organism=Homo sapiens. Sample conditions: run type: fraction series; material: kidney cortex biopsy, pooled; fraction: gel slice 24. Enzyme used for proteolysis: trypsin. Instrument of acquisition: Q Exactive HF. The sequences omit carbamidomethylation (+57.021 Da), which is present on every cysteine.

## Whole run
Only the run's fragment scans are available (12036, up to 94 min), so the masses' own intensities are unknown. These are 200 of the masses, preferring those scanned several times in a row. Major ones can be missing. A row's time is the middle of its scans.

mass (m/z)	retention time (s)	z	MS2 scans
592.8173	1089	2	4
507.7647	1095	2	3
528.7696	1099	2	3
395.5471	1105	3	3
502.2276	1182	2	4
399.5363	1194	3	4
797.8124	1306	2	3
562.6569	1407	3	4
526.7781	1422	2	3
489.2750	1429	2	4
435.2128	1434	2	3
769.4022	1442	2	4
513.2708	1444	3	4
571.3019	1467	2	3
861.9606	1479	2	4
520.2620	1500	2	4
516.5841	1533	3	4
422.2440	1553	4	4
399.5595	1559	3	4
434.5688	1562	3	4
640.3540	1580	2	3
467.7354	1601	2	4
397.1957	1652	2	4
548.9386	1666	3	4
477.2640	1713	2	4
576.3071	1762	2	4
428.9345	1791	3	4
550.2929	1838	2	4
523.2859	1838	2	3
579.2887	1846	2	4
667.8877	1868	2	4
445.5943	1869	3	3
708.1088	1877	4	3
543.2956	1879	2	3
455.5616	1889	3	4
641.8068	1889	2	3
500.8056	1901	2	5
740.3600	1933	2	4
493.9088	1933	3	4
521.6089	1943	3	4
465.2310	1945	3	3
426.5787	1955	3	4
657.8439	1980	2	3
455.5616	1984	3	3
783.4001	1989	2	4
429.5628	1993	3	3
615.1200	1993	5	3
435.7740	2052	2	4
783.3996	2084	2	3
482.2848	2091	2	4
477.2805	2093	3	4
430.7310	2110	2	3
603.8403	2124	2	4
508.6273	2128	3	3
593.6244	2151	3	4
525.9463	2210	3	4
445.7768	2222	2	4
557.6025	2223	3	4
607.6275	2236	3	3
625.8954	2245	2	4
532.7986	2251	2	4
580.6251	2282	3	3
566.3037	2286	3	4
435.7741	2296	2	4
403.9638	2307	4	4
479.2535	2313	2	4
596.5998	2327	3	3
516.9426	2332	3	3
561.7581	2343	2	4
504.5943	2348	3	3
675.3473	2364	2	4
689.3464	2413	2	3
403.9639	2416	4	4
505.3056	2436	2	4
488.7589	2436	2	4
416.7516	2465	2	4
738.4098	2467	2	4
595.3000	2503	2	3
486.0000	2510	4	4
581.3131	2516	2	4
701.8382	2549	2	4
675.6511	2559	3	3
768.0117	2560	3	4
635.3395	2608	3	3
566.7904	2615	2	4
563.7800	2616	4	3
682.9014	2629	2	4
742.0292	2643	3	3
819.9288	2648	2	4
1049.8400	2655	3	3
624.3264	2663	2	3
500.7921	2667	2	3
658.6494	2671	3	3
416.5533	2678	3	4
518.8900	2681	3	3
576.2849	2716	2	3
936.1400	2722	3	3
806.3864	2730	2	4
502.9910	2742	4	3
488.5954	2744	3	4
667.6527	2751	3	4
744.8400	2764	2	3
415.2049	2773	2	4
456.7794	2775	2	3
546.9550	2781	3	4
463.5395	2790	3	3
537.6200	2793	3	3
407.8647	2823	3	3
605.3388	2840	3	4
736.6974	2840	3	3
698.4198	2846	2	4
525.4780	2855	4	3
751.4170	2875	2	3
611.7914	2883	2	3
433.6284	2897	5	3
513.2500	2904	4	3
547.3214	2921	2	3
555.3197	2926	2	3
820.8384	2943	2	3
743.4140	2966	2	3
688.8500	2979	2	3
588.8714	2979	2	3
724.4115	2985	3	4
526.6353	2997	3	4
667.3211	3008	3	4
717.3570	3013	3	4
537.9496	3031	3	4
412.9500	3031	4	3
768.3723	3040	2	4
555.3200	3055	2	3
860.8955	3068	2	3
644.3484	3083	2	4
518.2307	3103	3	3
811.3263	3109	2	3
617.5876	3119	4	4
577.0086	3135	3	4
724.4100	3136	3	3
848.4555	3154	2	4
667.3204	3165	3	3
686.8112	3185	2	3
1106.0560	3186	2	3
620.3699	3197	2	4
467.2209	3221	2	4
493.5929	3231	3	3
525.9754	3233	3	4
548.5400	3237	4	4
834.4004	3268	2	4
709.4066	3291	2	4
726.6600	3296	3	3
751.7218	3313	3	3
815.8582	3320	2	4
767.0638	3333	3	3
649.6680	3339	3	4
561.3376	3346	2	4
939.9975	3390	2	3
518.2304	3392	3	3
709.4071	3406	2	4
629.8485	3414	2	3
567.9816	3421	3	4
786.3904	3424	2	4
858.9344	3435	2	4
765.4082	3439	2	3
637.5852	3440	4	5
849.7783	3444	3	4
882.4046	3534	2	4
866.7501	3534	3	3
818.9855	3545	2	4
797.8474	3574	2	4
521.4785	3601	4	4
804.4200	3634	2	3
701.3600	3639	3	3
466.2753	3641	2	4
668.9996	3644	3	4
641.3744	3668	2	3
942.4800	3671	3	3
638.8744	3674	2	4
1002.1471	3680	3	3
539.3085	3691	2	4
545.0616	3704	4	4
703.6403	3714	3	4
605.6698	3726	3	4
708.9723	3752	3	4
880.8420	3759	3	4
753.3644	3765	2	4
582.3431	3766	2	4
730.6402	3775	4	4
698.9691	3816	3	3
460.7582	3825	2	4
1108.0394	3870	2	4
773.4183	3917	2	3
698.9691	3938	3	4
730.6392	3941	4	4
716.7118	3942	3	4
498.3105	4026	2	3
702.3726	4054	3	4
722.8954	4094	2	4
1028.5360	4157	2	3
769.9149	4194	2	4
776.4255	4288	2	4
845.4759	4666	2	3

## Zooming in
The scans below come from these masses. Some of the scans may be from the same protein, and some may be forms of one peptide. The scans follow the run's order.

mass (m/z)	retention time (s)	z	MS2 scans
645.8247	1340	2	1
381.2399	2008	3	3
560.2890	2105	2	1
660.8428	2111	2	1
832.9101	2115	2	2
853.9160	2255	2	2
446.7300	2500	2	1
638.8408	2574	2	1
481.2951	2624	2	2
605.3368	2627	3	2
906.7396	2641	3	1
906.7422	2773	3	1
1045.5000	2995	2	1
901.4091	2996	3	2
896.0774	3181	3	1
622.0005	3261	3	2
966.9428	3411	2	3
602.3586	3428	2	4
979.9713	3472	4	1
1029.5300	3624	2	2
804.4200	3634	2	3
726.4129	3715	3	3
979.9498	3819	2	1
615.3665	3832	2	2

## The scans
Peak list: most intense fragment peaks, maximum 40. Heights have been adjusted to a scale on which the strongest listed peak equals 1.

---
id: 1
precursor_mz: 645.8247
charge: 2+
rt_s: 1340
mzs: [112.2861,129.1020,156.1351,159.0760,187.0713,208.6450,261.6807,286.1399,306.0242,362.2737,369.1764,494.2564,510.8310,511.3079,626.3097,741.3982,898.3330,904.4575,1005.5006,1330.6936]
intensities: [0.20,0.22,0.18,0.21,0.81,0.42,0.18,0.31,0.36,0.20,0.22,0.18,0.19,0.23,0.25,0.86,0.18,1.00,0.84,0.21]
Top candidate: DAVTYTEHAKR [high]
Fragment ions: 159.0760: a2, 187.0713: b2, 286.1399: b3, 369.1764: b4-H2O, 494.2564: y8-H2O++, 511.3079: y4, 741.3982: y6, 904.4575: y7, 1005.5006: y8

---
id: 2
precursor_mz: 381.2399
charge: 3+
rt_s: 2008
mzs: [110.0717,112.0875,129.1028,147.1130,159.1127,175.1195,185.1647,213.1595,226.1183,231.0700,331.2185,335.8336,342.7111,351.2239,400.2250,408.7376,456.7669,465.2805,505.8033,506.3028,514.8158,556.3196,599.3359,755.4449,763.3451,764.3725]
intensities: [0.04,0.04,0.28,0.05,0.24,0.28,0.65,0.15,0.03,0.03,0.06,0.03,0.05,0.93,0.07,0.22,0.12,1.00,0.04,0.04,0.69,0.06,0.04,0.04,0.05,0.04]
Top candidate: IVLDKLERR [high]
Fragment ions: 112.0875: immonium R-NH3, 175.1195: y1, 185.1647: a2, 213.1595: b2, 331.2185: y2, 342.7111: y5-NH3++, 351.2239: y5++, 400.2250: y6-NH3++, 408.7376: y6++, 456.7669: y7-NH3++, 465.2805: y7++, 505.8033: y8-H2O++, 506.3028: y8-NH3++, 514.8158: y8++, 556.3196: y4-NH3

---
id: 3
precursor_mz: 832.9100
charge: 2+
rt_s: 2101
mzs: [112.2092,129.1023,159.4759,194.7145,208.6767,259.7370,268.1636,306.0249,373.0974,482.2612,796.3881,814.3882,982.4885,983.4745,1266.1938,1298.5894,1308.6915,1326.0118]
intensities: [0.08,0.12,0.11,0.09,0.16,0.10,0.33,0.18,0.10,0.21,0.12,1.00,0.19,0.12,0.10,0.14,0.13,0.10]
Top candidate: PGLVDSNPAPPESQEK [fairly high]
Fragment ions: 129.1023: y1-H2O, 268.1636: b3, 482.2612: b5, 796.3881: y7-H2O, 814.3882: y7, 982.4885: y9, 1298.5894: y12

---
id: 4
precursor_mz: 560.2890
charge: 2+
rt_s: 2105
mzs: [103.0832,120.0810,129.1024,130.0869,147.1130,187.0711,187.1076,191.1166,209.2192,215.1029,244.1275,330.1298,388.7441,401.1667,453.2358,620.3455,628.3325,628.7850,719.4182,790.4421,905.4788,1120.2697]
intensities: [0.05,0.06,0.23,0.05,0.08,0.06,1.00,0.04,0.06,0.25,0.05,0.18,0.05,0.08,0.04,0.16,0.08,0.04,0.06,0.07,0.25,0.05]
Top candidate: DVDAVDKVMK [high]
Fragment ions: 129.1024: y1-H2O, 130.0869: y1-NH3, 147.1130: y1, 187.0711: int DA, 187.1076: a2, 215.1029: b2, 244.1275: int DK, 330.1298: b3, 401.1667: b4, 620.3455: y5, 719.4182: y6, 790.4421: y7, 905.4788: y8

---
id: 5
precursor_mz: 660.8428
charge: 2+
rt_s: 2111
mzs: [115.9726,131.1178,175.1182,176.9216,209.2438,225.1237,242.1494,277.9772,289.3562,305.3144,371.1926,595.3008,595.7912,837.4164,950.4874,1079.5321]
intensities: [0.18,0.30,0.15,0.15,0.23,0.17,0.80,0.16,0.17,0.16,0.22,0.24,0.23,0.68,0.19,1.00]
Top candidate: LQEIEEFKER [fairly high]
Fragment ions: 175.1182: y1, 225.1237: b2-NH3, 242.1494: b2, 371.1926: b3, 595.3008: b5-H2O, 595.7912: y9-NH3++, 837.4164: y6, 950.4874: y7, 1079.5321: y8

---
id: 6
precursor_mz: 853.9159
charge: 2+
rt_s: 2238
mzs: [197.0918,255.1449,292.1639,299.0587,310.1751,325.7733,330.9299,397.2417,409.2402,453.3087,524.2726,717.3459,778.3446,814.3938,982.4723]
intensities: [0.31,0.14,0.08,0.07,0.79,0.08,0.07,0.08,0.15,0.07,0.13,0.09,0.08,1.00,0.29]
Relative to scan 3, the neutral mass is about 42.01 Da heavier. Recurring here: that scan's y7 and y9. Moved by the same mass: scan 3's b3 to 310.1751, b5 to 524.2726.
Top candidate: (+42.01)-PGLVDSNPAPPESQEK [fairly high]
Fragment ions: 197.0918: b2, 292.1639: b3-H2O, 310.1751: b3, 409.2402: b4, 524.2726: b5, 717.3459: y6, 814.3938: y7, 982.4723: y9

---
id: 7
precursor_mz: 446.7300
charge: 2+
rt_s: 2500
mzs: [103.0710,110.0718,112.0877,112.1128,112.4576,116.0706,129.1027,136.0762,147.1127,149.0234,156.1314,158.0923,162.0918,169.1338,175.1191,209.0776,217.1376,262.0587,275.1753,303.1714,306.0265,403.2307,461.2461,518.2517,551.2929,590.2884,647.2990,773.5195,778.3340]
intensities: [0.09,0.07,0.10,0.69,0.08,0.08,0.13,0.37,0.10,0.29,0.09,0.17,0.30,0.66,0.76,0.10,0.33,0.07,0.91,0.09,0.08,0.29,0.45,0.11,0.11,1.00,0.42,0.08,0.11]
Top candidate: (+26.02)-YLESAGAR [fairly high]
Fragment ions: 112.0877: immonium R-NH3, 136.0762: immonium Y, 158.0923: y1-NH3, 162.0918: a1, 175.1191: y1, 275.1753: a2, 303.1714: b2, 461.2461: y5, 590.2884: b5, 647.2990: b6

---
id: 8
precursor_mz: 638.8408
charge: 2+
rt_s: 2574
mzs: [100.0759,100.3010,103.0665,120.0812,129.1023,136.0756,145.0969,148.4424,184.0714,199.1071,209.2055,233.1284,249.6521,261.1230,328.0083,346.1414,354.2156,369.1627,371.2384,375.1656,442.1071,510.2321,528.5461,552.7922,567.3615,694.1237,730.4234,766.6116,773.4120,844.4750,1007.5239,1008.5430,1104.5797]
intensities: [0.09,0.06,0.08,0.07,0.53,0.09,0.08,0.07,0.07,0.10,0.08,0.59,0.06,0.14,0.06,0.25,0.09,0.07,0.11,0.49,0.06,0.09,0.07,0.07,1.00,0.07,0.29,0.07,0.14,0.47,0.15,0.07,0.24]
Top candidate: ATPYNYPVPVR [high]
Fragment ions: 136.0756: immonium Y, 145.0969: a2, 199.1071: int TP, 233.1284: int PY-CO, 261.1230: int PY, 354.2156: y3-NH3, 371.2384: y3, 375.1656: int PYN, 552.7922: y9++, 567.3615: y5, 730.4234: y6, 844.4750: y7, 1007.5239: y8, 1104.5797: y9

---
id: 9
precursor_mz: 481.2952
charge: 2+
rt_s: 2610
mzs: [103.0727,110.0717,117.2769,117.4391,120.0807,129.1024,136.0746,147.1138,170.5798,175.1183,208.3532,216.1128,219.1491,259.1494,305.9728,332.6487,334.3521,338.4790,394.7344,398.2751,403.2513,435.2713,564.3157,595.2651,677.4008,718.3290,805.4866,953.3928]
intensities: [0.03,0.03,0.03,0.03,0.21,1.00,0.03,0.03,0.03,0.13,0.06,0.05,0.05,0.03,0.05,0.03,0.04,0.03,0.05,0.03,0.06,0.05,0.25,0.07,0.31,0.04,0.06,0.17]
Top candidate: GVKLEIFR [high]
Fragment ions: 120.0807: immonium F, 129.1024: a2, 175.1183: y1, 394.7344: y6-NH3++, 398.2751: b4, 403.2513: y6++, 435.2713: y3, 564.3157: y4, 677.4008: y5, 805.4866: y6

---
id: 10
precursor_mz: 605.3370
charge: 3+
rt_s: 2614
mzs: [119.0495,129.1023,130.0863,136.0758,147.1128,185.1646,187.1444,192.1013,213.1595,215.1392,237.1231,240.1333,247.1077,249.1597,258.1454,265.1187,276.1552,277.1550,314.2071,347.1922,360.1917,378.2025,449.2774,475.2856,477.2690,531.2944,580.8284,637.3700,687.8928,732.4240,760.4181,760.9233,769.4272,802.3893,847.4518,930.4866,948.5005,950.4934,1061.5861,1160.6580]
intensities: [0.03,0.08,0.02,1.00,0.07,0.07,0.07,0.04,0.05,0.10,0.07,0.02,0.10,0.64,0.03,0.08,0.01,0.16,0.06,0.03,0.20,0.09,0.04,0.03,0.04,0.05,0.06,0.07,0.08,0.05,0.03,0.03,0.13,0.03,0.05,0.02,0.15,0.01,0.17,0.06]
Top candidate: YLYTLVITDKEKAEK [high]
Fragment ions: 129.1023: y1-H2O, 130.0863: y1-NH3, 136.0758: immonium Y, 147.1128: y1, 185.1646: int LV-CO, 187.1444: int TL-CO, 213.1595: int LV, 215.1392: int TL, 237.1231: int YT-CO, 247.1077: int YT-H2O, 249.1597: a2, 258.1454: y2-H2O, 265.1187: int YT, 276.1552: y2, 277.1550: b2, 314.2071: int TLV, 347.1922: y3, 360.1917: int LYT-H2O, 378.2025: int LYT, 475.2856: y4, 477.2690: int YTLV, 531.2944: y9++, 580.8284: y10++, 637.3700: y11++, 687.8928: y12++, 732.4240: y6, 760.4181: y13-H2O++, 760.9233: b13-H2O++, 769.4272: y13++, 847.4518: y7, 930.4866: y8-H2O, 948.5005: y8, 1061.5861: y9, 1160.6580: y10

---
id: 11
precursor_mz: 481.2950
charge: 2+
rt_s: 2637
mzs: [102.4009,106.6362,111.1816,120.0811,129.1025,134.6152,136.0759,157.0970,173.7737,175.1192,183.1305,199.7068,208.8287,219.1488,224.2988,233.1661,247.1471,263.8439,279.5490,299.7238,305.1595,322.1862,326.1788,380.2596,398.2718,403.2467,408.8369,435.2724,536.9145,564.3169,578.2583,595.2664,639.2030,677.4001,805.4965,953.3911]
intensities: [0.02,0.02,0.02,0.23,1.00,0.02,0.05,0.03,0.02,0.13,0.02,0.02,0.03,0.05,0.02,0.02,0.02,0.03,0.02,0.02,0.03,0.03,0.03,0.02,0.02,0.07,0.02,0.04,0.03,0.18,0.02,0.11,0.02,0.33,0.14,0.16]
The same precursor as scan 9 and at about the same time. Shared peaks include that scan's b4, y1, y3, y4, y5, y6 and y6++.
Top candidate: GVKLEIFR [high]
Fragment ions: 120.0811: immonium F, 129.1025: a2, 157.0970: b2, 175.1192: y1, 305.1595: y2-NH3, 322.1862: y2, 380.2596: b4-H2O, 398.2718: b4, 403.2467: y6++, 435.2724: y3, 564.3169: y4, 677.4001: y5, 805.4965: y6

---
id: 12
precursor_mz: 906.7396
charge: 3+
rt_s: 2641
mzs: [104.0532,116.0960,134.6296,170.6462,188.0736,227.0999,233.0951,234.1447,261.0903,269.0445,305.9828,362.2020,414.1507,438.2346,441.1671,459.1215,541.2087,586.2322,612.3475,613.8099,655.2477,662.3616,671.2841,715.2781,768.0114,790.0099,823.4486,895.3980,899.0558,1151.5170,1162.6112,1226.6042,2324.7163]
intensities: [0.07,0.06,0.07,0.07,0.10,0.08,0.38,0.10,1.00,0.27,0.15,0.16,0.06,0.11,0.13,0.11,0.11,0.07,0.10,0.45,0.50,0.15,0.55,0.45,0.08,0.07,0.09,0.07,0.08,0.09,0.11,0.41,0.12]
Top candidate: MEVGPTM(+15.99)VGDEQSDPELM(+15.99)QHLGASK [fairly high]
Fragment ions: 104.0532: immonium M, 227.0999: int PE, 233.0951: a2, 234.1447: y2, 261.0903: b2, 362.2020: y4, 612.3475: y6, 613.8099: y11++, 1151.5170: y21++, 1162.6112: y11-CH4SO, 1226.6042: y11

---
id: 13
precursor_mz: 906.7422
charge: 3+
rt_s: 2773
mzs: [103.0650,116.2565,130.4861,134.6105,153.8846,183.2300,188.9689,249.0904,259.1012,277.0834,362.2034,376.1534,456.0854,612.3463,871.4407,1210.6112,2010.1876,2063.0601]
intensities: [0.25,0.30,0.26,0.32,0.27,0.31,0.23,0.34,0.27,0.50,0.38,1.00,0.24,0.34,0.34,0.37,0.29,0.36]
Top candidate: M(+15.99)EVGPTM(+15.99)VGDEQSDPELMQHLGASK [fairly high]
Fragment ions: 249.0904: a2, 277.0834: b2, 362.2034: y4, 376.1534: b3, 612.3463: y6, 871.4407: y8, 1210.6112: y11

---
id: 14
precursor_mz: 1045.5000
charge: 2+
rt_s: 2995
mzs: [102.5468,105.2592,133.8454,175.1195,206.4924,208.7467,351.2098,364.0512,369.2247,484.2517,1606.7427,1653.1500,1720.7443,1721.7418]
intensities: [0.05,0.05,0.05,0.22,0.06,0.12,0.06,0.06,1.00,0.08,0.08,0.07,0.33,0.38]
Top candidate: RALGNNFYEYYVDDPPR selected as M+1 [low] or RALGN(+0.98)NFYEYYVDDPPR [very low]
Fragment ions (first sequence): 175.1195: y1, 369.2247: y3, 484.2517: y4, 1720.7443: b14, 1721.7418: b14 iso1

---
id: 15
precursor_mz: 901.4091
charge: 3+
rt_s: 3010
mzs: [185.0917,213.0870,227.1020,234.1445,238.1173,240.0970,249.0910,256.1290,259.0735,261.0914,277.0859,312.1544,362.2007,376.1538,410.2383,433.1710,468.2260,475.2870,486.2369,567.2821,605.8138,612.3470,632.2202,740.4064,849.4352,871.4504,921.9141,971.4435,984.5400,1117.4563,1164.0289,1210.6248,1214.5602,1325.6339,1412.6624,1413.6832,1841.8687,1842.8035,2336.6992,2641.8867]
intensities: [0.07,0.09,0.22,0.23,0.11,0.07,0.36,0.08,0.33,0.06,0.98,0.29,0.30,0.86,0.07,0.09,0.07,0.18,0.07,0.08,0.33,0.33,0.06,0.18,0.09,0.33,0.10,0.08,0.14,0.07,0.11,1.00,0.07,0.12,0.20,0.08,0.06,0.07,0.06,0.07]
Against scan 12, this peptide measures about 15.99 Da lighter. The peaks in common include scan 12's y2, y4 and y6. Moved by the same mass, divided by the ion's charge: that scan's y11 to 1210.6248, y11++ to 605.8138.
Top candidate: M(+15.99)EVGPTMVGDEQSDPELMQHLGASK [high]
Fragment ions: 213.0870: b2-CH4SO, 227.1020: int PE, 234.1445: y2, 238.1173: int GPT-H2O, 249.0910: a2, 256.1290: int GPT, 259.0735: b2-H2O, 277.0859: b2, 312.1544: b3-CH4SO, 362.2007: y4, 376.1538: b3, 433.1710: b4, 475.2870: y5, 486.2369: int PTMVG, 605.8138: y11++, 612.3470: y6, 740.4064: y7, 871.4504: y8, 984.5400: y9, 1164.0289: y22++, 1210.6248: y11, 1325.6339: y12, 1412.6624: y13, 1841.8687: y17

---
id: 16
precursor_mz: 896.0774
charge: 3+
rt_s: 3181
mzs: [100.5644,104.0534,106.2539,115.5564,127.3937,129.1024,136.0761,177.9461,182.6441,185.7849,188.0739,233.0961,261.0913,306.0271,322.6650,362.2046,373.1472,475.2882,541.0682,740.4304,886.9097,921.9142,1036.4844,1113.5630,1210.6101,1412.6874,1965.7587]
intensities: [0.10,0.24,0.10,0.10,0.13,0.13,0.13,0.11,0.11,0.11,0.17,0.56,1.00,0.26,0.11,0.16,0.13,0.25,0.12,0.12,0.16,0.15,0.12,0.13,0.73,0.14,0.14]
Against scan 15, this peptide measures about 16.00 Da lighter. Recurring here: scan 15's y4, y5 and y13. Shifted by that mass: scan 15's b2 to 261.0913.
Top candidate: MEVGPTMVGDEQSDPELMQHLGASK [fairly high]
Fragment ions: 104.0534: immonium M, 129.1024: y1-H2O, 233.0961: a2, 261.0913: b2, 362.2046: y4, 475.2882: y5, 1036.4844: y19++, 1412.6874: y13

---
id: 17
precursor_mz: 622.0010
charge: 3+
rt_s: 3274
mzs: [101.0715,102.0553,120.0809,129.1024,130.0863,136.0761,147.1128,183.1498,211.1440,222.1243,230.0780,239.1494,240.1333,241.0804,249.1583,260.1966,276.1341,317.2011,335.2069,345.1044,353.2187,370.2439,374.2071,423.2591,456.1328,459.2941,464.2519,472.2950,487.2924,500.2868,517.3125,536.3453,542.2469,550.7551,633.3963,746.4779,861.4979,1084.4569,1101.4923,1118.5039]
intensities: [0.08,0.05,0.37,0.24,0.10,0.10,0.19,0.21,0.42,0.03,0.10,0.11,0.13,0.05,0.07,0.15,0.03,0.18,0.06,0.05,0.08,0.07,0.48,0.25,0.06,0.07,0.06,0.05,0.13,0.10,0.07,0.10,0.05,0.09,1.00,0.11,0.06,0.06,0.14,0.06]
Top candidate: QKLFQEDNDIPLYLK [high]
Fragment ions: 101.0715: a1, 102.0553: immonium E, 120.0809: b2-H2O++, 129.1024: y1-H2O, 130.0863: y1-NH3, 136.0761: immonium Y, 147.1128: y1, 183.1498: int IP-CO, 211.1440: int IP, 230.0780: int DN, 239.1494: b2-H2O, 240.1333: b2-NH3, 260.1966: y2, 276.1341: int FQ, 317.2011: y5++, 345.1044: int DND, 353.2187: b3-NH3, 370.2439: b3, 374.2071: int PLY, 423.2591: y3, 487.2924: int IPLY, 500.2868: b4-NH3, 517.3125: b4, 536.3453: y4, 550.7551: b9-H2O++, 633.3963: y5, 746.4779: y6, 861.4979: y7, 1101.4923: b9-NH3, 1118.5039: b9

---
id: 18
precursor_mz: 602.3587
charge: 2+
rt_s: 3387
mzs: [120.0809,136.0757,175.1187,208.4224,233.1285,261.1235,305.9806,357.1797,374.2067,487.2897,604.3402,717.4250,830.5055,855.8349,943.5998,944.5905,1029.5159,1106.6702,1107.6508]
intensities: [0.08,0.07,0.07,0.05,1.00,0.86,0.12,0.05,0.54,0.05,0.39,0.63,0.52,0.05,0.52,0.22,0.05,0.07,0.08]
Top candidate: PYLLISTQIR [high]
Fragment ions: 136.0757: immonium Y, 175.1187: y1, 233.1285: a2, 261.1235: b2, 374.2067: b3, 487.2897: b4, 604.3402: y5, 717.4250: y6, 830.5055: y7, 943.5998: y8, 1106.6702: y9

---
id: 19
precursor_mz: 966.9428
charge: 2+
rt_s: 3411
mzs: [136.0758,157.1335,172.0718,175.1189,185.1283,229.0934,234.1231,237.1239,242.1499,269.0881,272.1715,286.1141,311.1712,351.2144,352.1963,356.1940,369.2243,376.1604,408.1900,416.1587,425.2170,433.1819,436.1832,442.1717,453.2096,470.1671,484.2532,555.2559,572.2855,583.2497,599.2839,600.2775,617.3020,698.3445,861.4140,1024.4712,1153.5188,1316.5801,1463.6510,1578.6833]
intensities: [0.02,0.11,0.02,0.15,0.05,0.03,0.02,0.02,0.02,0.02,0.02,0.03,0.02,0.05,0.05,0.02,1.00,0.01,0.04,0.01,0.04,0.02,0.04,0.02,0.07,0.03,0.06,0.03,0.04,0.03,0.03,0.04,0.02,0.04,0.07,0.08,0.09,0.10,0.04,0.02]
Top candidate: ALGNNFYEYYVDDPPR [high]
Fragment ions: 136.0758: immonium Y, 157.1335: a2, 172.0718: int GN, 175.1189: y1, 185.1283: b2, 229.0934: int NN, 242.1499: b3, 272.1715: y2, 286.1141: int GNN, 351.2144: y3-H2O, 352.1963: y3-NH3, 356.1940: b4, 369.2243: y3, 376.1604: int NNF, 433.1819: int GNNF, 453.2096: b5-NH3, 484.2532: y4, 599.2839: y5, 600.2775: b6-NH3, 617.3020: b6, 698.3445: y6, 861.4140: y7, 1024.4712: y8, 1153.5188: y9, 1316.5801: y10, 1463.6510: y11

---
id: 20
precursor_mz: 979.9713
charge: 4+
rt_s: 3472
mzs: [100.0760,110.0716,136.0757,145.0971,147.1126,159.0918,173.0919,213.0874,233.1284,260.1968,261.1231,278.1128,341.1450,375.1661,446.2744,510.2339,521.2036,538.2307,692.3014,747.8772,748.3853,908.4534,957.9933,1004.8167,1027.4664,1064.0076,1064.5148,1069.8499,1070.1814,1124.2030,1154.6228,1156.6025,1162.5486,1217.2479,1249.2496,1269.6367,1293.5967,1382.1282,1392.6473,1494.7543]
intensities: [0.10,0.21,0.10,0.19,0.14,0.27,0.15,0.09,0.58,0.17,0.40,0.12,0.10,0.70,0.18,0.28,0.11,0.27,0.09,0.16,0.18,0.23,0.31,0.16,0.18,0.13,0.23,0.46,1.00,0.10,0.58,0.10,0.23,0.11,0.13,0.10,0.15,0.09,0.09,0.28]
Top candidate: ATPYNYPVPVRDDGNMPDVPSHPQDPQGPSLEWLK [fairly high]
Fragment ions: 110.0716: immonium H, 136.0757: immonium Y, 145.0971: a2, 147.1126: y1, 159.0918: immonium W, 173.0919: b2, 213.0874: int PD, 233.1284: int PY-CO, 260.1968: y2, 261.1231: int PY, 278.1128: int YN, 341.1450: int PQD, 375.1661: int PYN, 446.2744: y3, 538.2307: int PYNY, 692.3014: b6-H2O, 747.8772: y13++, 748.3853: y13++ iso1, 908.4534: y16++, 957.9933: y17++, 1069.8499: y29+++, 1070.1814: y29+++ iso1, 1124.2030: y30+++, 1154.6228: y10, 1269.6367: y11, 1382.1282: b25++, 1494.7543: y13

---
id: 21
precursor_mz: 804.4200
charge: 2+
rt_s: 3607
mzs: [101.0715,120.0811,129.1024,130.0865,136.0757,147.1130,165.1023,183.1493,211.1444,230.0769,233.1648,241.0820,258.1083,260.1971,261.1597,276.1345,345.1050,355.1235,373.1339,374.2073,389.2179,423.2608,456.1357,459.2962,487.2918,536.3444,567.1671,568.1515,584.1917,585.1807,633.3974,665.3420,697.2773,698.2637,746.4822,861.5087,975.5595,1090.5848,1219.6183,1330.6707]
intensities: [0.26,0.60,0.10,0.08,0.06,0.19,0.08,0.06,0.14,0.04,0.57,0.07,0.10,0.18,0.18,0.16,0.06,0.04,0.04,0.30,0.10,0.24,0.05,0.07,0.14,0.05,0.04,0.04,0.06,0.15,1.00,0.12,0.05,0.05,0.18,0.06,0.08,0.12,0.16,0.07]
Relative to scan 17, this peptide measures about 256.16 Da lighter. Recurring here: scan 17's y1, y2, y3, y4, y5, y6 and y7. Moved by the same mass: scan 17's b4 to 261.1597 (b2 here).
Top candidate: LFQEDNDIPLYLK [high]
Fragment ions: 101.0715: immonium Q, 120.0811: immonium F, 129.1024: y1-H2O, 130.0865: y1-NH3, 136.0757: immonium Y, 147.1130: y1, 183.1493: int IP-CO, 211.1444: int IP, 230.0769: int DN, 233.1648: a2, 258.1083: int QE, 260.1971: y2, 261.1597: b2, 276.1345: int FQ, 345.1050: int DND, 355.1235: int QED-H2O, 373.1339: int QED, 374.2073: int PLY, 389.2179: b3, 423.2608: y3, 487.2918: int IPLY, 536.3444: y4, 633.3974: y5, 665.3420: y11-H2O++, 746.4822: y6, 861.5087: y7, 975.5595: y8, 1090.5848: y9, 1219.6183: y10

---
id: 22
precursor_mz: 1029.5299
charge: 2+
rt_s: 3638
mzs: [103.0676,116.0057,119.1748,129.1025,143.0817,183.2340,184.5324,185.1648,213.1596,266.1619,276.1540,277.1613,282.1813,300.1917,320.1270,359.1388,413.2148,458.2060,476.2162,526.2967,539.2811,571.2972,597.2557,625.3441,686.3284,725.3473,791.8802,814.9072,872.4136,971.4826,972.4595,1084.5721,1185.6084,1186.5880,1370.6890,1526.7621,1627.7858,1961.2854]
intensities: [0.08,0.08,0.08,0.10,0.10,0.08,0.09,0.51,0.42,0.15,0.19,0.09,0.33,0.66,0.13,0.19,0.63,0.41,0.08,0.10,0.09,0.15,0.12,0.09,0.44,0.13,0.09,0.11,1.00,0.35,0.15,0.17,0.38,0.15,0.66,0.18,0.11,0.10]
Top candidate: VLSMTGVGQTLVWCLHKE [high]
Fragment ions: 185.1648: a2, 213.1596: b2, 266.1619: int HK, 276.1540: y2, 282.1813: b3-H2O, 300.1917: b3, 320.1270: int SMT, 413.2148: y3, 526.2967: y4, 571.2972: b6-H2O, 597.2557: int WCLH, 686.3284: y5, 872.4136: y6, 971.4826: y7, 1084.5721: y8, 1185.6084: y9, 1370.6890: y11, 1526.7621: y13

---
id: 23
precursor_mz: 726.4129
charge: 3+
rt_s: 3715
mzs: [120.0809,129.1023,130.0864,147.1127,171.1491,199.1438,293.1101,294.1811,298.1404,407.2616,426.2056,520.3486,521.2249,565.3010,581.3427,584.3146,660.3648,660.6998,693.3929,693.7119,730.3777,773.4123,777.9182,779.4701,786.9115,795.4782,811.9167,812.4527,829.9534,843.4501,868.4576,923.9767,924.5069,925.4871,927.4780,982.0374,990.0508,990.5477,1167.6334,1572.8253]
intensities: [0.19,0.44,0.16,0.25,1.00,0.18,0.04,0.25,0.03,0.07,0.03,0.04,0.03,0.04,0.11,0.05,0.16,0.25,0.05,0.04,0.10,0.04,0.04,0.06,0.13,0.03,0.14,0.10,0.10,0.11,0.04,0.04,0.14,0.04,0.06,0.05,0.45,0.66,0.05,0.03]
Top candidate: VVPVRLDLTEKDYEILFK [fairly high]
Fragment ions: 120.0809: immonium F, 129.1023: y1-H2O, 130.0864: y1-NH3, 147.1127: y1, 171.1491: a2, 199.1438: b2, 293.1101: int YE, 294.1811: y2, 407.2616: y3, 520.3486: y4, 521.2249: int DYEI, 581.3427: int PVRLD, 660.3648: y16+++, 660.6998: y16+++ iso1, 693.3929: y17+++, 779.4701: b7, 812.4527: y6, 927.4780: y7, 990.0508: y16++, 990.5477: y16++ iso1

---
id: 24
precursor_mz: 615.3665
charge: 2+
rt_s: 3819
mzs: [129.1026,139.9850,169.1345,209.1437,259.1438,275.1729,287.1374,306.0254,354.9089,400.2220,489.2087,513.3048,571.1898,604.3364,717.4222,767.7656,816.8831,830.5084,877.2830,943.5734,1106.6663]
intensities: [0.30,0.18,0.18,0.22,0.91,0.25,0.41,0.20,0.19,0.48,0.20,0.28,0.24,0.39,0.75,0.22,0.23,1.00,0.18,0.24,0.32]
Compared with scan 18, the neutral mass is about 26.02 Da heavier. Shared peaks include scan 18's y5, y6 and y7. Shifted by that mass: scan 18's b2 to 287.1374, b3 to 400.2220, b4 to 513.3048.
Top candidate: (+26.02)-PYLLISTQIR [fairly high]
Fragment ions: 259.1438: a2, 287.1374: b2, 400.2220: b3, 513.3048: b4, 604.3364: y5, 717.4222: y6, 830.5084: y7

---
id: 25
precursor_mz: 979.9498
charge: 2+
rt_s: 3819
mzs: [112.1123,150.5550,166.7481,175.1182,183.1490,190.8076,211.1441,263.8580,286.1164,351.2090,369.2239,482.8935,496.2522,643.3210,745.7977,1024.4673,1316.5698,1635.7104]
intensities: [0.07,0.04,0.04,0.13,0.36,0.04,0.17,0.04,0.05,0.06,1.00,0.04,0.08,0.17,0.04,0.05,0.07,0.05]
Top candidate: (+26.02)-ALGNNFYEYYVDDPPR [low]
Fragment ions: 175.1182: y1, 183.1490: a2, 211.1441: b2, 286.1164: int GNN, 369.2239: y3, 496.2522: b5, 643.3210: b6, 1024.4673: y8, 1316.5698: y10

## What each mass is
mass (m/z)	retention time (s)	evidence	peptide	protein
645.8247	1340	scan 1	DAVTYTEHAKR	H4C1
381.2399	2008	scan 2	IVLDKLERR	GCHFR
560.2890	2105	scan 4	DVDAVDKVMK	S100A1
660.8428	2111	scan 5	LQEIEEFKER	PET100
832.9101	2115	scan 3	PGLVDSNPAPPESQEK	COX17
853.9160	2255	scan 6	(+42.01)-PGLVDSNPAPPESQEK	COX17
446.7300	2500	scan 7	(+26.02)-YLESAGAR	GGH
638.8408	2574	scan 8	ATPYNYPVPVR	NDUFA3
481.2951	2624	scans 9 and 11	GVKLEIFR	PET100
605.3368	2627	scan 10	YLYTLVITDKEKAEK	RPL38
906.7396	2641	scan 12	MEVGPTM(+15.99)VGDEQSDPELM(+15.99)QHLGASK	GCHFR
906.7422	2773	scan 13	M(+15.99)EVGPTM(+15.99)VGDEQSDPELMQHLGASK	GCHFR
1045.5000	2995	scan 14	RALGNNFYEYYVDDPPR selected as M+1 (only a guess)	GCHFR, if the peptide is right
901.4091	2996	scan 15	M(+15.99)EVGPTMVGDEQSDPELMQHLGASK	GCHFR
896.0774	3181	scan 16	MEVGPTMVGDEQSDPELMQHLGASK	GCHFR
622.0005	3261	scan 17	QKLFQEDNDIPLYLK	COX7A1
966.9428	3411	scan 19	ALGNNFYEYYVDDPPR	GCHFR
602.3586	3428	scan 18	PYLLISTQIR	GCHFR
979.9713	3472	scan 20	ATPYNYPVPVRDDGNMPDVPSHPQDPQGPSLEWLK	NDUFA3
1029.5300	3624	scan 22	VLSMTGVGQTLVWCLHKE	GCHFR
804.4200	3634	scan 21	LFQEDNDIPLYLK	COX7A1
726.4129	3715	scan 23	VVPVRLDLTEKDYEILFK	GGH
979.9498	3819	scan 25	(+26.02)-ALGNNFYEYYVDDPPR (only a guess)	GCHFR, if the peptide is right
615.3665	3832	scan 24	(+26.02)-PYLLISTQIR	GCHFR

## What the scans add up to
- Scans 2, 12, 13, 15, 16, 18, 19, 22 and 24: 5 peptides of GTP cyclohydrolase 1 feedback regulatory protein (GCHFR, P30047). These scans cover residues 2-36, 39-63 and 67-84 of its 84 residues. Scans 14 and 25 may belong here too.
- Scans 5, 9 and 11: 2 peptides of Protein PET100 homolog, mitochondrial (PET100, P0DJ07). These scans cover residues 2-9 and 47-56 of its 73 residues.
- Scans 7 and 23: 2 peptides of Gamma-glutamyl hydrolase (GGH, Q92820). These scans cover residues 63-88 of its 318 residues.
- Scans 8 and 20: 2 peptides of NADH dehydrogenase [ubiquinone] 1 alpha subcomplex subunit 3 (NDUFA3, O95167). These scans cover residues 48-82 of its 84 residues.
- Scans 17 and 21: 2 peptides of Cytochrome c oxidase subunit 7A1, mitochondrial (COX7A1, P24310). These scans cover residues 30-44 of its 79 residues.